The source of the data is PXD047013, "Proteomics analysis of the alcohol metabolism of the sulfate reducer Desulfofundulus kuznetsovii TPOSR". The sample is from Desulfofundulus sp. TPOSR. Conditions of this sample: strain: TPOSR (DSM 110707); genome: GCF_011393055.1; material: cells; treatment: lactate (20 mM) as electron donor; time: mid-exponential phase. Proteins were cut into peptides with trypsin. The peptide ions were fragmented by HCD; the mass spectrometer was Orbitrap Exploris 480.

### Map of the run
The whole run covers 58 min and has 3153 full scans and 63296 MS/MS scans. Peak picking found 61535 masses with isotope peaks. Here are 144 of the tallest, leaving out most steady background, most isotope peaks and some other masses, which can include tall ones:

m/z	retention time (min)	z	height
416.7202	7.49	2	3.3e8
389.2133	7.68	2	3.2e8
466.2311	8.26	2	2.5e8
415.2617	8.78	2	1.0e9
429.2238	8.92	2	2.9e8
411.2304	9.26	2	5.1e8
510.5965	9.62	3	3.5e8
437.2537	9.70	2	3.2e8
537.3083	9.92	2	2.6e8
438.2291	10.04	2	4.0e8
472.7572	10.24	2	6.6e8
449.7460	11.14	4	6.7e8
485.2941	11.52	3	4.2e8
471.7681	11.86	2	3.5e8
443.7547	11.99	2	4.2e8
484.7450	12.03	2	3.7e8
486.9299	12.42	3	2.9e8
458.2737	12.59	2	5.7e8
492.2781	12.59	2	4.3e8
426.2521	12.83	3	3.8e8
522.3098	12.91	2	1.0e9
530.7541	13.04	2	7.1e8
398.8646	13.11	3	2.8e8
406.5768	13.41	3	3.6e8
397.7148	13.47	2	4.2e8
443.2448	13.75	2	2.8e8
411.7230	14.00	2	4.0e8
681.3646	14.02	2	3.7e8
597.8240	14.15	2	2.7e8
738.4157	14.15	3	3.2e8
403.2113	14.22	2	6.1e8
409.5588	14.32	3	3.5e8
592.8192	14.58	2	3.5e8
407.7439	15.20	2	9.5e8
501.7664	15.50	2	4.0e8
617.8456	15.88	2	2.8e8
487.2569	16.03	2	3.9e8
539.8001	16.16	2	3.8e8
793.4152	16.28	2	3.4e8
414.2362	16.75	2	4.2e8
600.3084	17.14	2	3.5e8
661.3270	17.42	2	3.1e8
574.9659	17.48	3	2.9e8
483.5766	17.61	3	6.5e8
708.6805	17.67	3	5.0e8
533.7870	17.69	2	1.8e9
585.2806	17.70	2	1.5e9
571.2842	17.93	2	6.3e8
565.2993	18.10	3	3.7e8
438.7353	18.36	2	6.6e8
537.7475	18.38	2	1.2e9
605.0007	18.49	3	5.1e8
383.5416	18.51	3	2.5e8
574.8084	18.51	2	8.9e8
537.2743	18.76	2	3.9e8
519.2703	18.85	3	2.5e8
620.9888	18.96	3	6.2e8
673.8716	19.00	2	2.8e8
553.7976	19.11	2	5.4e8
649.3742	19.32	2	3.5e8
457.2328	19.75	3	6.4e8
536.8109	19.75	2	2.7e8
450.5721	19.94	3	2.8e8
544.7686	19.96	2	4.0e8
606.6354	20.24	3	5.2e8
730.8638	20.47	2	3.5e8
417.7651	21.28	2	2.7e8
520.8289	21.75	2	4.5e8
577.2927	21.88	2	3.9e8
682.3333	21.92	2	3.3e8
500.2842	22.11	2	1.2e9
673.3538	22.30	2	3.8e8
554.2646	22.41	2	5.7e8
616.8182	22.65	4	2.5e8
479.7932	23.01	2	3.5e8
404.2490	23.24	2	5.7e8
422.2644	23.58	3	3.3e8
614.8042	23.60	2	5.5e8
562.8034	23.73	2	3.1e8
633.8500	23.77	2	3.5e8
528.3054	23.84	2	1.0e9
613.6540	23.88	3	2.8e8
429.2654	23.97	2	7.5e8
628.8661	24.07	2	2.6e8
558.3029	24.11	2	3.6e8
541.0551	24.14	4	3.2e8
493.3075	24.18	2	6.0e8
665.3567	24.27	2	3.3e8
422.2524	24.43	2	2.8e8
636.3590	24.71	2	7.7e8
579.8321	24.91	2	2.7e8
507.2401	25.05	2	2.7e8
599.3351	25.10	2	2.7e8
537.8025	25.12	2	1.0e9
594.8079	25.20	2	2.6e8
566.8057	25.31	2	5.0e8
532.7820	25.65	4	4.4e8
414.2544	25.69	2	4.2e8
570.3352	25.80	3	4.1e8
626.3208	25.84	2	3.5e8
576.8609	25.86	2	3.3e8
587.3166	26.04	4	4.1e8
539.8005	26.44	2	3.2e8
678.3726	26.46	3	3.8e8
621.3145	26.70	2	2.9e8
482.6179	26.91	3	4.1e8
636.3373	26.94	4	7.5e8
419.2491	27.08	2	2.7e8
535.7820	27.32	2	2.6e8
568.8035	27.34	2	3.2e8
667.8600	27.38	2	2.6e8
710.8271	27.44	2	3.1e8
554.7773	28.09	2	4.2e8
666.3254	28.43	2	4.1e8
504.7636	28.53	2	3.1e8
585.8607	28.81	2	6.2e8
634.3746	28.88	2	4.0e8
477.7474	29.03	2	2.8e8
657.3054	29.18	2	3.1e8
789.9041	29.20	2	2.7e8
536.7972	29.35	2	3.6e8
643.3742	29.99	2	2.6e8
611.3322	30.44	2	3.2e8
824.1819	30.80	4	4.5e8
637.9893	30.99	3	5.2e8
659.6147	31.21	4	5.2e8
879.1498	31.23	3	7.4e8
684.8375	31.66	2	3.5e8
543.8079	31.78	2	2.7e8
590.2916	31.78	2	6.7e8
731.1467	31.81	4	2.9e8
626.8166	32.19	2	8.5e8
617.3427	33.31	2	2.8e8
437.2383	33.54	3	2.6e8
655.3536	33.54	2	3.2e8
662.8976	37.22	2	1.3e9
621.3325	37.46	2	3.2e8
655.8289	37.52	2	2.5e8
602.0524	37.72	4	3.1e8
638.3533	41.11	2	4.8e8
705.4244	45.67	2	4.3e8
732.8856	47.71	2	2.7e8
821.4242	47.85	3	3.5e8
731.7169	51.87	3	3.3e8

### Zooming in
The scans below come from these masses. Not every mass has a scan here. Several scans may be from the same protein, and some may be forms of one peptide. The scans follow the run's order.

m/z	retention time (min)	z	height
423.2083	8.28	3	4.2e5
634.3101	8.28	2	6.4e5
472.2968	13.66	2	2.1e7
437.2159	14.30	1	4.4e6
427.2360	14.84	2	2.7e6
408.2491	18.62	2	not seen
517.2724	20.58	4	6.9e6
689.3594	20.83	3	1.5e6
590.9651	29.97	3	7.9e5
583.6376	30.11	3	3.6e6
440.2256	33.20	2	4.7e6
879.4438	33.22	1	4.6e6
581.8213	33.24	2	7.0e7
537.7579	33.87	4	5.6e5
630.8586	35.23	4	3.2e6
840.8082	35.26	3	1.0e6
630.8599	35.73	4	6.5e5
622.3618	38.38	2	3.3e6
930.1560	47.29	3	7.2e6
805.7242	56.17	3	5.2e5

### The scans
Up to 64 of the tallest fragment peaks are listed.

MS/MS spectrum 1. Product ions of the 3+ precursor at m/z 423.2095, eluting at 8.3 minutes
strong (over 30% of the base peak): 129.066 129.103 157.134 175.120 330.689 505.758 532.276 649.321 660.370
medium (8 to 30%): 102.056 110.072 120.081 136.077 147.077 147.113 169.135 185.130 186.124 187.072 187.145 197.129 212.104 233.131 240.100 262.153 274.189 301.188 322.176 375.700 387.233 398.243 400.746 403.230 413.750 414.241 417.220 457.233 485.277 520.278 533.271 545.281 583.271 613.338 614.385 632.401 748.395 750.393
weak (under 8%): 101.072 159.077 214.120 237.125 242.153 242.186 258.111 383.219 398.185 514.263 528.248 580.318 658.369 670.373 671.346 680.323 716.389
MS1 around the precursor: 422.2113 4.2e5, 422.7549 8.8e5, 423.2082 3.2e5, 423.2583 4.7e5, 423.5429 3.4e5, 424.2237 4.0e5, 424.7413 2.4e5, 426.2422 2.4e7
Peptide call: EQPYHQSPPGK [confident]
Fragment annotation:
immonium Q: 101.072
a1: 102.056
immonium H: 110.072
y1-18: 129.103
immonium Y: 136.077
y1: 147.113
y2-18: 186.124
b2-18: 240.100
b2: 258.111
y3: 301.188
y7^2: 375.700
y4: 398.243
y8^2: 457.233
y5: 485.277
y9^2: 505.758
y6: 613.338
y7: 750.393

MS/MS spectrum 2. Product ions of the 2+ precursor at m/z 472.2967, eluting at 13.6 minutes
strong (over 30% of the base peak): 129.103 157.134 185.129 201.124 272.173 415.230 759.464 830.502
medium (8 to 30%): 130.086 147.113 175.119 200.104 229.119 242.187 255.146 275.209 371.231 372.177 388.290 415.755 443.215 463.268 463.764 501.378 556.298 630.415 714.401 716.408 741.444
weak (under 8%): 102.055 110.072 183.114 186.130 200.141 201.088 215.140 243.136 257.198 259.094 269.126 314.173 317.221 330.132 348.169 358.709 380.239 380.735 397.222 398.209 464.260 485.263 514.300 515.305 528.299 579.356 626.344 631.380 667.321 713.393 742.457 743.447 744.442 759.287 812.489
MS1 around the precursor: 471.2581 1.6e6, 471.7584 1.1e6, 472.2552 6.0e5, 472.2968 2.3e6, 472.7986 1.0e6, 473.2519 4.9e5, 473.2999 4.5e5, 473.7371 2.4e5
Peptide call: LAEEIIKK [confident]
Fragment annotation:
immonium E: 102.055
y1-18: 129.103
y1-17: 130.086
y1: 147.113
a2: 157.134
b2: 185.129
int AE: 201.088
int EI-28: 215.140
int IK: 242.187
int EI: 243.136
y2-18: 257.198
int EE: 259.094
y2: 275.209
b3: 314.173
int AEE: 330.132
y6-18^2: 371.231
int EEI: 372.177
y6^2: 380.239
y3: 388.290
y7^2: 415.755
b4: 443.215
int EEII: 485.263
y4: 501.378
b5: 556.298
y5: 630.415
y6: 759.464
y7-18: 812.489
y7: 830.502

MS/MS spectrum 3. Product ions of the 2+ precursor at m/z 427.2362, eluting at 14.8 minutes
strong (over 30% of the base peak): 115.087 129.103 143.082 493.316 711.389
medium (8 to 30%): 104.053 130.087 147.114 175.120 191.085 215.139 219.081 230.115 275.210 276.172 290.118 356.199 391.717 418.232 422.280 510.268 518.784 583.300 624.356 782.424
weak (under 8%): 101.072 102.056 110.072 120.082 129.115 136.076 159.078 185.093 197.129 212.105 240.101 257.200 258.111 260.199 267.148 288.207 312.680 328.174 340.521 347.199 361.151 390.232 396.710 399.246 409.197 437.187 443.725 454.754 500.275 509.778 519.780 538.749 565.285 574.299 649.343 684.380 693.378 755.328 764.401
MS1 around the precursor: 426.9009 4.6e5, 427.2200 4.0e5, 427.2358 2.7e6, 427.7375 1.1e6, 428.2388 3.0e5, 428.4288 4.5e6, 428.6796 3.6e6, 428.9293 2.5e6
Peptide call: AASMAFKK [confident]
Fragment annotation:
immonium M: 104.053
a2: 115.087
immonium F: 120.082
y1-18: 129.103
y1-17: 130.087
b2: 143.082
y1: 147.114
int AS: 159.078
int SM-28: 191.085
b3-18: 212.105
int SM: 219.081
b3: 230.115
y2-18: 257.200
y2: 275.210
int FK: 276.172
int ASM: 290.118
y5^2: 312.680
y6^2: 356.199
y7^2: 391.717
parent-18^2: 418.232
y3: 422.280
int SMAF: 437.187
y4: 493.316
y5: 624.356
y6-18: 693.378
y6: 711.389
y7: 782.424

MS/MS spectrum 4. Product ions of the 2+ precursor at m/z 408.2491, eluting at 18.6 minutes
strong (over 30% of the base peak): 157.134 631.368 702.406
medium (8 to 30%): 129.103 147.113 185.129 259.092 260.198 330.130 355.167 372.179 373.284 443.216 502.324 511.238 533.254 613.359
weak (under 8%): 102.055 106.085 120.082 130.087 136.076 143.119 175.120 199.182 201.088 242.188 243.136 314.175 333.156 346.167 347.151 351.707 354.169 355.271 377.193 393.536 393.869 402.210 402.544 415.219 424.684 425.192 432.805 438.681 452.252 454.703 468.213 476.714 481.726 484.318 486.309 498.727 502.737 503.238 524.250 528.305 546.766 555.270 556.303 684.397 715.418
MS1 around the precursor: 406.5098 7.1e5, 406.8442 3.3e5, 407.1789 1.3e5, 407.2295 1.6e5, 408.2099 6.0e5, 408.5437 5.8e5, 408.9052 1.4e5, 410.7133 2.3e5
Compared with scan 2, this peptide measures about 128.10 Da lighter. Recurring here: scan 2's b2, b3, b4, b5 and y1. Shifted by that mass: that scan's y3 to 260.198 (y2 here), y4 to 373.284 (y3 here), y5 to 502.324 (y4 here), y6 to 631.368 (y5 here), y7 to 702.406 (y6 here).
Peptide call: LAEEIIK [fairly confident]
Fragment annotation:
immonium E: 102.055
y1-18: 129.103
y1-17: 130.087
y1: 147.113
a2: 157.134
b2: 185.129
int AE: 201.088
y2-18: 242.188
int EI: 243.136
int EE: 259.092
y2: 260.198
b3: 314.175
int AEE: 330.130
y6^2: 351.707
int EEI-18: 354.169
y3-18: 355.271
int EEI: 372.179
y3: 373.284
a4: 415.219
b4: 443.216
y4-18: 484.318
y4: 502.324
a5: 528.305
b5: 556.303
y5-18: 613.359
y5: 631.368
y6-18: 684.397
y6: 702.406

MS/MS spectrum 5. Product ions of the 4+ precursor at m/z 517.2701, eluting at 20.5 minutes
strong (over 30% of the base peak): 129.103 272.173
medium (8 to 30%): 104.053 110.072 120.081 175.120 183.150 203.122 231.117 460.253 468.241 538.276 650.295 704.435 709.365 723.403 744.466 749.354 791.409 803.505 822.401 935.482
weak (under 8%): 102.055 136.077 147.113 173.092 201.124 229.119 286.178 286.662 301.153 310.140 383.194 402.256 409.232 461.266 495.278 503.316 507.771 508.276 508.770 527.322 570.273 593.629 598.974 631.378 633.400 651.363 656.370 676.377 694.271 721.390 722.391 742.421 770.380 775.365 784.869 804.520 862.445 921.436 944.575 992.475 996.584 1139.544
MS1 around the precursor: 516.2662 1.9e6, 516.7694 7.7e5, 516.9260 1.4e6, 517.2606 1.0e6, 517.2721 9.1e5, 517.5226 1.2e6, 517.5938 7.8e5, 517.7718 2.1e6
Peptide call: KVEAVEFAVKYDDGKDPR [fairly confident]
Fragment annotation:
immonium E: 102.055
immonium F: 120.081
immonium Y: 136.077
y1: 175.120
y2: 272.173
y5^2: 286.662
int DGK: 301.153
b5: 527.322
b16^3: 598.974
b6: 656.370
y13^2: 770.380

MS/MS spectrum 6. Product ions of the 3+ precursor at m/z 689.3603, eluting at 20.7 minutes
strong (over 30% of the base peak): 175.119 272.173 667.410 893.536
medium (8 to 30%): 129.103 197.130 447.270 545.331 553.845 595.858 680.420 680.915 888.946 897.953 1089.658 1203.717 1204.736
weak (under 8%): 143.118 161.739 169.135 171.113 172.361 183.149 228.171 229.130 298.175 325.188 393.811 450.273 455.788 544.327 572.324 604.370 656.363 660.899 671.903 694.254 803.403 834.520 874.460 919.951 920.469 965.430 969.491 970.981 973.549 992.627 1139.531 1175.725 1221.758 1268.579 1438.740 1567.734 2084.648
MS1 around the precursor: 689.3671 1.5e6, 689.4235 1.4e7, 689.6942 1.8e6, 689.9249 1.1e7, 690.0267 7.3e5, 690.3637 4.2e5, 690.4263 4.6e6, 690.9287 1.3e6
Same neutral mass as scan 5, in a different charge state and at about the same time. Shared peaks include that scan's b6, y1 and y2.
Peptide call: KVEAVEFAVKYDDGKDPR [confident]
Fragment annotation:
y1: 175.119
b2: 228.171
y2: 272.173
b6: 656.363
b16-18^2: 888.946
b16^2: 897.953
y16^2: 919.951
y8: 965.430
y17^2: 969.491

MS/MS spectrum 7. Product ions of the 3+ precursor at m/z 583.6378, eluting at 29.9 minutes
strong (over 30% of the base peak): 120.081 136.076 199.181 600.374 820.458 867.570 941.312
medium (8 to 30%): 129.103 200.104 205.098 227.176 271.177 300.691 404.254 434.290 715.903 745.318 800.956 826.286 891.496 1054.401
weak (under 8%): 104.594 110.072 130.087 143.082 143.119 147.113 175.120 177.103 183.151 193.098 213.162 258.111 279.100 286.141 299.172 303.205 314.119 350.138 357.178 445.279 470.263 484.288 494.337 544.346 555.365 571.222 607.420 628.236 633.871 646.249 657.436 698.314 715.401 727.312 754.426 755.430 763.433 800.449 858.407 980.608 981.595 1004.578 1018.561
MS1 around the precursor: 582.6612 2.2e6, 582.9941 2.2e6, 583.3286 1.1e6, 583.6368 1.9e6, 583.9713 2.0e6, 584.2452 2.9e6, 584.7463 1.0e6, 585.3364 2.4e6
Peptide call: EAMQEGVLAGYPVTGVK [confident]
Fragment annotation:
y1-18: 129.103
y1-17: 130.087
immonium Y: 136.076
y1: 147.113
int EGV: 286.141
y6^2: 300.691
y3: 303.205
b3-18: 314.119
y4: 404.254
b5-18: 571.222
y6: 600.374
b6-18: 628.236
b6: 646.249
b7-18: 727.312
b7: 745.318
y7: 763.433
y8: 820.458
b8: 858.407
y9: 891.496
y10: 1004.578

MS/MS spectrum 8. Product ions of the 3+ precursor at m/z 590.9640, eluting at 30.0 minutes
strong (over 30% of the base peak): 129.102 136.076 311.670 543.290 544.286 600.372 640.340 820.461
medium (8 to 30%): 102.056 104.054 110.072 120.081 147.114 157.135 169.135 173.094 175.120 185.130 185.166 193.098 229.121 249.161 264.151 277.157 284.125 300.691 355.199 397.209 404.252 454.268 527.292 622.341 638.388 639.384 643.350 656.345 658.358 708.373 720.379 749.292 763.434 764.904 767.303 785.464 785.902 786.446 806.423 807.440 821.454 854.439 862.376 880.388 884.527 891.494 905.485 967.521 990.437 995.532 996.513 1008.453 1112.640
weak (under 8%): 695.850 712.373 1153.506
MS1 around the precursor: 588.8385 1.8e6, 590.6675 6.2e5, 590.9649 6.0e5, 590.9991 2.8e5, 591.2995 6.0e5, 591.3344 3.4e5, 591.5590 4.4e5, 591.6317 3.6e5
Compared with scan 7, this peptide measures about 21.98 Da heavier. The peaks in common include that scan's y1, y4, y6, y6^2, y7, y8 and y9. Moved by the same mass: scan 7's b7 to 767.303, b8 to 880.388.
Peptide call: EAMQEGVLAGYPVTGVK and a sodium ion in place of a proton (+21.982 Da), position not fixed by the fragments [fairly confident]
Fragment annotation:
a1: 102.056
immonium M: 104.054
y1-18: 129.102
immonium Y: 136.076
y1: 147.114
a2: 173.094
y6^2: 300.691
int PVTG: 355.199
y4: 404.252
int PVTGV: 454.268
y6: 600.372
y13^2: 656.345
y14^2: 720.379
b7-18: 749.292
y7: 763.434
b7: 767.303
y15^2: 785.902
y8: 820.461
b8-18: 862.376
b8: 880.388
y9: 891.494
b10-18: 990.437
b10: 1008.453
b11-18: 1153.506

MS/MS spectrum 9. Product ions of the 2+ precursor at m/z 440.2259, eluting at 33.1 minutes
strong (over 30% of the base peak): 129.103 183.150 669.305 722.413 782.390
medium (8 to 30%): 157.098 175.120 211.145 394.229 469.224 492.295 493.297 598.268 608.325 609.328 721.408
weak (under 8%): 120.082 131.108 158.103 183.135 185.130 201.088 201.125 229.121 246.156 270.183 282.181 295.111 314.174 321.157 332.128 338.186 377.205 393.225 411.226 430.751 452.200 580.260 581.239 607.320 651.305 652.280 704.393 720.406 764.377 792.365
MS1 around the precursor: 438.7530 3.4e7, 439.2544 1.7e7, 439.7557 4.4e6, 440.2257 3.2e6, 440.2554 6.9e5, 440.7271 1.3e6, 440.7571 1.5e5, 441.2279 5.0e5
Peptide call: PLAEMYR [confident]
Fragment annotation:
y1: 175.120
a2: 183.150
int LA: 185.130
int AE: 201.088
b2: 211.145
b3: 282.181
int MY: 295.111
int LAE: 314.174
y2-17: 321.157
int AEM: 332.128
y2: 338.186
b4: 411.226
y3-17: 452.200
y3: 469.224
y4-18: 580.260
y4-17: 581.239
y4: 598.268
y5-17: 652.280
y5: 669.305
y6-18: 764.377
y6: 782.390

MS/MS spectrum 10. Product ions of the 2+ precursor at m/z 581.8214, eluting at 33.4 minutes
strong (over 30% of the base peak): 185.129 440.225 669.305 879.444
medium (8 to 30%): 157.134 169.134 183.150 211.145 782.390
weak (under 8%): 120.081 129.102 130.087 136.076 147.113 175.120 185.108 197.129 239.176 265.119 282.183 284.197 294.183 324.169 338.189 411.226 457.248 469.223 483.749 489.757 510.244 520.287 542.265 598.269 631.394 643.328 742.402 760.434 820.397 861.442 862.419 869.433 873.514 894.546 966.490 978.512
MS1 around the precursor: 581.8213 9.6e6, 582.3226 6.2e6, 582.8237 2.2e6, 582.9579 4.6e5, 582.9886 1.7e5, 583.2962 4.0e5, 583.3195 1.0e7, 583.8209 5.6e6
Against scan 9, this peptide measures about 283.19 Da heavier. Shared peaks include that scan's y1, y3, y4, y5 and y6.
Peptide call: ALVPLAEMYR [confident]
Fragment annotation:
immonium Y: 136.076
a2: 157.134
int VP-28: 169.134
y1: 175.120
int PL-28: 183.150
b2: 185.129
int VP: 197.129
int PL: 211.145
int PLA: 282.183
b3: 284.197
int PLAE: 411.226
y7^2: 440.225
y3: 469.223
y8^2: 489.757
int PLAEM: 542.265
y4: 598.269
y5: 669.305
y6: 782.390
y7-17: 862.419
y7: 879.444
y8: 978.512

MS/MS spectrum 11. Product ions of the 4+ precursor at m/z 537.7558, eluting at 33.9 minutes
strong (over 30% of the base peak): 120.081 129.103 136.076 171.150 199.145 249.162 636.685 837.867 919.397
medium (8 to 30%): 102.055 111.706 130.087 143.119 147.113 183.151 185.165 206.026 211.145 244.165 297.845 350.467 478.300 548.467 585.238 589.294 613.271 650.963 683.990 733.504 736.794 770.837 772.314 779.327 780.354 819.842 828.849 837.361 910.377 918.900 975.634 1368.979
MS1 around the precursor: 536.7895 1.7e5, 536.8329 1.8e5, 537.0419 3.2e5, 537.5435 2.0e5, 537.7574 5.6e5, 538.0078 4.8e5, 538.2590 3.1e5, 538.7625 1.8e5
Peptide call: VVLYDGSFHPVDSSELAFK with a calcium ion in place of two protons (+37.947 Da) (unlocalised) [tentative]
Fragment annotation:
immonium E: 102.055
immonium F: 120.081
y1-18: 129.103
y1-17: 130.087
immonium Y: 136.076
y1: 147.113
a2: 171.150
b2: 199.145
y4: 478.300
b7: 772.314
y15-17^2: 828.849
y15^2: 837.361
y15^2 isotope: 837.867
y16-17^2: 910.377
y16^2: 918.900
b8: 919.397

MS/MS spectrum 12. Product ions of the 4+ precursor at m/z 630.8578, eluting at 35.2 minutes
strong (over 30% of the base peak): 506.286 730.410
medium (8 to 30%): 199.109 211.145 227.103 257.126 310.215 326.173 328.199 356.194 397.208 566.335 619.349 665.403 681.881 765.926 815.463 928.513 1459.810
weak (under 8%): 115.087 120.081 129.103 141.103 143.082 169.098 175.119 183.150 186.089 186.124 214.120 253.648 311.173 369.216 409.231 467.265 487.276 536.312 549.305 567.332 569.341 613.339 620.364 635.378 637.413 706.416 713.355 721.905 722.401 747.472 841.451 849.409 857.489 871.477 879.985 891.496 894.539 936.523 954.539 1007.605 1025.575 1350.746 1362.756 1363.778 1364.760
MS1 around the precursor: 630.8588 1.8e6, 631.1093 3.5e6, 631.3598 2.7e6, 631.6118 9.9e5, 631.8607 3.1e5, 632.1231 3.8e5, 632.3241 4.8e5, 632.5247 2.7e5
Peptide call: AANVPLVPEVAPPEEIFKLPPHR [confident]
Fragment annotation:
a2: 115.087
immonium F: 120.081
int AP-28: 141.103
b2: 143.082
int AP: 169.098
y1: 175.119
int PL-28: 183.150
int AN: 186.089
int NV-28: 186.124
int PE-28: 199.109
int PL: 211.145
int NV: 214.120
int PE: 227.103
y4^2: 253.648
b3: 257.126
int VPL: 310.215
int NVP: 311.173
int VPE: 326.173
a4: 328.199
b4: 356.194
int PEVA: 397.208
y3: 409.231
y12^3: 487.276
y4: 506.286
int PLVPE: 536.312
b6-17: 549.305
b6: 566.335
y16^3: 619.349
int PLVPEV: 635.378
b7: 665.403
y11^2: 681.881
int PPEEIF: 713.355
y12-17^2: 721.905
y19^3: 722.401
y12^2: 730.410
y6: 747.472
y13^2: 765.926
y14^2: 815.463
y15-17^2: 871.477
y15^2: 879.985
b9: 891.496
y7: 894.539
y16^2: 928.513
y8: 1007.605
y18-18^2: 1025.575
y11: 1362.756
y12: 1459.810

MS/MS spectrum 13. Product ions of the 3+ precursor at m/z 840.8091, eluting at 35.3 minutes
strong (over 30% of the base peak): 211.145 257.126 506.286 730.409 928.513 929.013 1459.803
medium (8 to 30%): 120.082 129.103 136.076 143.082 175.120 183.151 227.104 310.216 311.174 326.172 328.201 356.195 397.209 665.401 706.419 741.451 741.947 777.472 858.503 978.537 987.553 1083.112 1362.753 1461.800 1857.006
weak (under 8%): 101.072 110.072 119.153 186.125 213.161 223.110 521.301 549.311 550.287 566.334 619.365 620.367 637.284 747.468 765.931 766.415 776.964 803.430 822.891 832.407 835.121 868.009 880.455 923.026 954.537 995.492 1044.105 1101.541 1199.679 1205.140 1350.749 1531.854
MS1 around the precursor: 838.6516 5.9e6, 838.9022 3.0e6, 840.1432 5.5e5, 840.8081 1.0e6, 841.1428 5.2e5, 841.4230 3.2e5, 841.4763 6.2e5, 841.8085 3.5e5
Same neutral mass as scan 12, at another charge and at about the same time. Recurring here: scan 12's y1, y4, y6, y11, y12, y12^2, y13^2 and y16^2.
Peptide call: AANVPLVPEVAPPEEIFKLPPHR [confident]
Fragment annotation:
immonium H: 110.072
immonium F: 120.082
b2: 143.082
y1: 175.120
int PL-28: 183.151
int PL: 211.145
int LV: 213.161
int PE: 227.104
b3: 257.126
int VPL: 310.216
int NVP: 311.174
int VPE: 326.172
a4: 328.201
b4: 356.195
int PEVA: 397.209
y4: 506.286
b6-17: 549.311
b6: 566.334
y5: 619.365
b7: 665.401
y12^2: 730.409
y6: 747.468
y13^2: 765.931
y16^2: 928.513
y16^2 isotope: 929.013
y19^2: 1083.112
y11: 1362.753
y12: 1459.803

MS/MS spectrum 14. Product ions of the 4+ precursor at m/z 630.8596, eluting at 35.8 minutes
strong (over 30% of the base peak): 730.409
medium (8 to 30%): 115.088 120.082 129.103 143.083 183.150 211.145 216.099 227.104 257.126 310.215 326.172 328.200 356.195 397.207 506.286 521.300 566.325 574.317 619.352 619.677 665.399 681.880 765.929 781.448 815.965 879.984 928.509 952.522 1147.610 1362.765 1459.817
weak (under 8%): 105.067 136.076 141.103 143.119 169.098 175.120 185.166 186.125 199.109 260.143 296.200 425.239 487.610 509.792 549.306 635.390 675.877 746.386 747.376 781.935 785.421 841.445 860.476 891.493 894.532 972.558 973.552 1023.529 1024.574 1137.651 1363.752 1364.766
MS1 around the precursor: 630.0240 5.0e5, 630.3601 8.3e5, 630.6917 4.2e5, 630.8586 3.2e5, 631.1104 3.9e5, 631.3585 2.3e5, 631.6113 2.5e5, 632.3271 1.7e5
Same neutral mass as scan 13, in a different charge state. Recurring here: scan 13's b7, y1, y4, y11, y12, y12^2, y13^2 and y16^2.
Peptide call: AANVPLVPEVAPPEEIFKLPPHR [confident]
Fragment annotation:
a2: 115.088
immonium F: 120.082
int AP-28: 141.103
b2: 143.083
int AP: 169.098
y1: 175.120
int PL-28: 183.150
int PE-28: 199.109
int PL: 211.145
int PE: 227.104
b3: 257.126
int VPL: 310.215
int VPE: 326.172
a4: 328.200
b4: 356.195
int PEVA: 397.207
int VPEV: 425.239
y4: 506.286
b6-17: 549.306
b6: 566.325
y16^3: 619.352
b7: 665.399
y11^2: 681.880
y12^2: 730.409
y13^2: 765.929
y15^2: 879.984
b9: 891.493
y7: 894.532
y16^2: 928.509
b10-18: 972.558
b10-17: 973.552
y11: 1362.765
y12: 1459.817

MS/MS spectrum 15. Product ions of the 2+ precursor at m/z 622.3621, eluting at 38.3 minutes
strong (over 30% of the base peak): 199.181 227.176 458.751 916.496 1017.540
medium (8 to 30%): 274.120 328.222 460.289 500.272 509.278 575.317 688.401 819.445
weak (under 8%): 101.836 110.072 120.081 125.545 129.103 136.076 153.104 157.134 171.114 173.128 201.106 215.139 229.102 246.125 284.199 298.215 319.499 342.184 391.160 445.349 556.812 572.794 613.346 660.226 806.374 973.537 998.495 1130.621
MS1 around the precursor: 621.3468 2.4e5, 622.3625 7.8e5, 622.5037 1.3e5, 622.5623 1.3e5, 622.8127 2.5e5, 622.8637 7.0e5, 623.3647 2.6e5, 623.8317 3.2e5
Peptide call: ILTPMLDALTR [confident]
Fragment annotation:
a2: 199.181
int PM-28: 201.106
int LT: 215.139
b2: 227.176
int PM: 229.102
b3: 328.222
int PML: 342.184
y8^2: 458.751
y4: 460.289
y9-18^2: 500.272
y9^2: 509.278
y10-18^2: 556.812
y5: 575.317
y6: 688.401
y7: 819.445
y8: 916.496
y9: 1017.540
y10: 1130.621

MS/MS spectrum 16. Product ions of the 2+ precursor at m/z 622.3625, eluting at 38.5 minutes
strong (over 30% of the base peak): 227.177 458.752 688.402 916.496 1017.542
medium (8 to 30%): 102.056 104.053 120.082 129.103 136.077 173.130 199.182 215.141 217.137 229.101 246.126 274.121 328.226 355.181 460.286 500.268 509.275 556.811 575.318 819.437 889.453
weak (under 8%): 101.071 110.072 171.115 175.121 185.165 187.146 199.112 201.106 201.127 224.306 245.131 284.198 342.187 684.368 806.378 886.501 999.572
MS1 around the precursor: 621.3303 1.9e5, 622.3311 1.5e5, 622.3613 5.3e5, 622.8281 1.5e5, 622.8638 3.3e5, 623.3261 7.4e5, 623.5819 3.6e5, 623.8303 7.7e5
The same precursor as scan 15 and at about the same time. The peaks in common include that scan's y4, y5, y6, y7, y8, y8^2, y9 and y9^2.
Peptide call: ILTPMLDALTR [confident]
Fragment annotation:
immonium M: 104.053
y1: 175.121
int LT-28: 187.146
a2: 199.182
int PM-28: 201.106
int LT: 215.141
int ML-28: 217.137
b2: 227.177
int PM: 229.101
int ML: 245.131
b3: 328.226
int PML: 342.187
y8^2: 458.752
y4: 460.286
y9-18^2: 500.268
y9^2: 509.275
y10-18^2: 556.811
y5: 575.318
y6: 688.402
y7: 819.437
y8: 916.496
y9: 1017.542

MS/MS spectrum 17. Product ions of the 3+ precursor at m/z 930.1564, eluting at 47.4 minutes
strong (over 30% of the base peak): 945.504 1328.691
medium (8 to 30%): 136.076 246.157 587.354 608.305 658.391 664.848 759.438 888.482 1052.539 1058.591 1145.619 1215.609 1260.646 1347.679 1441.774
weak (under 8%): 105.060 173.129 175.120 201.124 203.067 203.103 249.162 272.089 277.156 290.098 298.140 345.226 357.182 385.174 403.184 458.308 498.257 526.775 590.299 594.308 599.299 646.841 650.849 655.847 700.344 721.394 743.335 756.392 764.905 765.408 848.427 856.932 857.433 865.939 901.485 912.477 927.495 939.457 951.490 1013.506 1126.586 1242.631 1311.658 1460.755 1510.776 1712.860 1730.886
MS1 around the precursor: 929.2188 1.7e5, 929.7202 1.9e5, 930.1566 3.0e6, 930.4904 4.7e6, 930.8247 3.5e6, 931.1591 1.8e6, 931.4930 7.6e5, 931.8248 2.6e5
Peptide call: TTTSNTHPVIYIISDSIGETAELVAR [confident]
Fragment annotation:
immonium Y: 136.076
int IS-28: 173.129
y1: 175.120
int IS: 201.124
int SD: 203.067
b2: 203.103
y2: 246.157
int IY-28: 249.162
int SDS-18: 272.089
int IY: 277.156
int SDS: 290.098
y3: 345.226
int ISDS: 403.184
y4: 458.308
b10^2: 526.775
y5: 587.354
b11-18^2: 599.299
b11^2: 608.305
b12-18^2: 655.847
y6: 658.391
b12^2: 664.848
b13^2: 721.394
b7: 743.335
b14-17^2: 756.392
y7: 759.438
b14^2: 764.905
b14^2 isotope: 765.408
b16-18^2: 856.932
b16-18^2 isotope: 857.433
b16^2: 865.939
y8: 888.482
y9-18: 927.495
b9: 939.457
y9: 945.504
b10: 1052.539
y10: 1058.591
y11: 1145.619
b11: 1215.609
y12-18: 1242.631
y12: 1260.646
b12-17: 1311.658
b12: 1328.691
y13: 1347.679
b13: 1441.774
y14: 1460.755
b16-18: 1712.860

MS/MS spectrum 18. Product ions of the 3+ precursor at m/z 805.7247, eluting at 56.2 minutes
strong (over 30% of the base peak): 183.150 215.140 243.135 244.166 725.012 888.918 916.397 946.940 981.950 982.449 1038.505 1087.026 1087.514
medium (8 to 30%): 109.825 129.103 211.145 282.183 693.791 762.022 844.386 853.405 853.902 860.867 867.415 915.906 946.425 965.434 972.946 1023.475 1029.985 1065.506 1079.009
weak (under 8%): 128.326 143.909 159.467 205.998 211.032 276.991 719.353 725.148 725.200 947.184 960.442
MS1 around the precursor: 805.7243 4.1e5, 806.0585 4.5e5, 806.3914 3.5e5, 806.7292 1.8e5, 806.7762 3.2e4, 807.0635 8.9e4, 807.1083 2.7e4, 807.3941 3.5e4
Peptide call: LEPLADAPFEFTEEIFGGAVPK with a calcium ion in place of two protons (+37.947 Da); the site is not settled [tentative]
Fragment annotation:
y1-18: 129.103
a2: 215.140
b2: 243.135
y2: 244.166
int PLA: 282.183
y20^3: 725.012
y15-18^2: 844.386
y15^2: 853.405
y15^2 isotope: 853.902
y16^2: 888.918
y17^2: 946.425
y18-18^2: 972.946
y18^2: 981.950
y18^2 isotope: 982.449
y19-17^2: 1029.985
y19^2: 1038.505
y20^2: 1087.026

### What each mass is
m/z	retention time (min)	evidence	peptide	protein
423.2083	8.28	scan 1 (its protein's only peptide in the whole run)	EQPYHQSPPGK	ftsL (rests on one peptide)
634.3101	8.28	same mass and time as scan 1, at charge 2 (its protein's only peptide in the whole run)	EQPYHQSPPGK	ftsL (rests on one peptide)
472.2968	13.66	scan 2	LAEEIIKK	Elongation factor G (A0A1M6DGA6)
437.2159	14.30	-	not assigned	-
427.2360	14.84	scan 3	AASMAFKK	Elongation factor G (A0A1M6DGA6)
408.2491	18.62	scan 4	LAEEIIK	Elongation factor G (A0A1M6DGA6)
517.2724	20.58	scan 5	KVEAVEFAVKYDDGKDPR	Putative pyruvate, phosphate dikinase regulatory protein (A0A1M6A5T5)
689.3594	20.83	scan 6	KVEAVEFAVKYDDGKDPR	Putative pyruvate, phosphate dikinase regulatory protein (A0A1M6A5T5)
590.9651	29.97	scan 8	EAMQEGVLAGYPVTGVK with a sodium ion in place of a proton (+21.982 Da) (unlocalised)	Elongation factor G (A0A1M6DGA6)
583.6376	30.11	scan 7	EAMQEGVLAGYPVTGVK	Elongation factor G (A0A1M6DGA6)
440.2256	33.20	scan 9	PLAEMYR	Elongation factor G (A0A1M6DGA6)
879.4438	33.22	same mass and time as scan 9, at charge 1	PLAEMYR	Elongation factor G (A0A1M6DGA6)
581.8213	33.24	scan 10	ALVPLAEMYR	Elongation factor G (A0A1M6DGA6)
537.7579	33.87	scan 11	VVLYDGSFHPVDSSELAFK + a calcium ion in place of two protons (+37.947 Da) (site open) (only a guess)	Elongation factor G (A0A1M6DGA6), if the peptide is right
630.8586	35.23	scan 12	AANVPLVPEVAPPEEIFKLPPHR	Putative pyruvate, phosphate dikinase regulatory protein (A0A1M6A5T5)
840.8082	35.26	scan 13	AANVPLVPEVAPPEEIFKLPPHR	Putative pyruvate, phosphate dikinase regulatory protein (A0A1M6A5T5)
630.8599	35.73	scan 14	AANVPLVPEVAPPEEIFKLPPHR	Putative pyruvate, phosphate dikinase regulatory protein (A0A1M6A5T5)
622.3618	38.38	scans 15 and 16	ILTPMLDALTR	Putative pyruvate, phosphate dikinase regulatory protein (A0A1M6A5T5)
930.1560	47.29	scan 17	TTTSNTHPVIYIISDSIGETAELVAR	Putative pyruvate, phosphate dikinase regulatory protein (A0A1M6A5T5)
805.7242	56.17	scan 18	LEPLADAPFEFTEEIFGGAVPK + a calcium ion in place of two protons (+37.947 Da) (site open) (only a guess)	Elongation factor G (A0A1M6DGA6), if the peptide is right

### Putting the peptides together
- Scans 2, 3, 4, 7, 8, 9 and 10: 6 peptides of Elongation factor G (SAMN02745219_00901, A0A1M6DGA6, Desulfofundulus thermosubterraneus). These scans cover residues 522-538, 559-566, 619-628 and 657-664 of its 673 residues. Scans 11 and 18 may belong here too.
- Scans 5, 6, 12, 13, 14, 15, 16 and 17: 4 peptides of Putative pyruvate, phosphate dikinase regulatory protein (SAMN02745219_00018, A0A1M6A5T5, Desulfofundulus thermosubterraneus). These scans cover residues 15-40, 106-116, 139-156 and 187-209 of its 290 residues.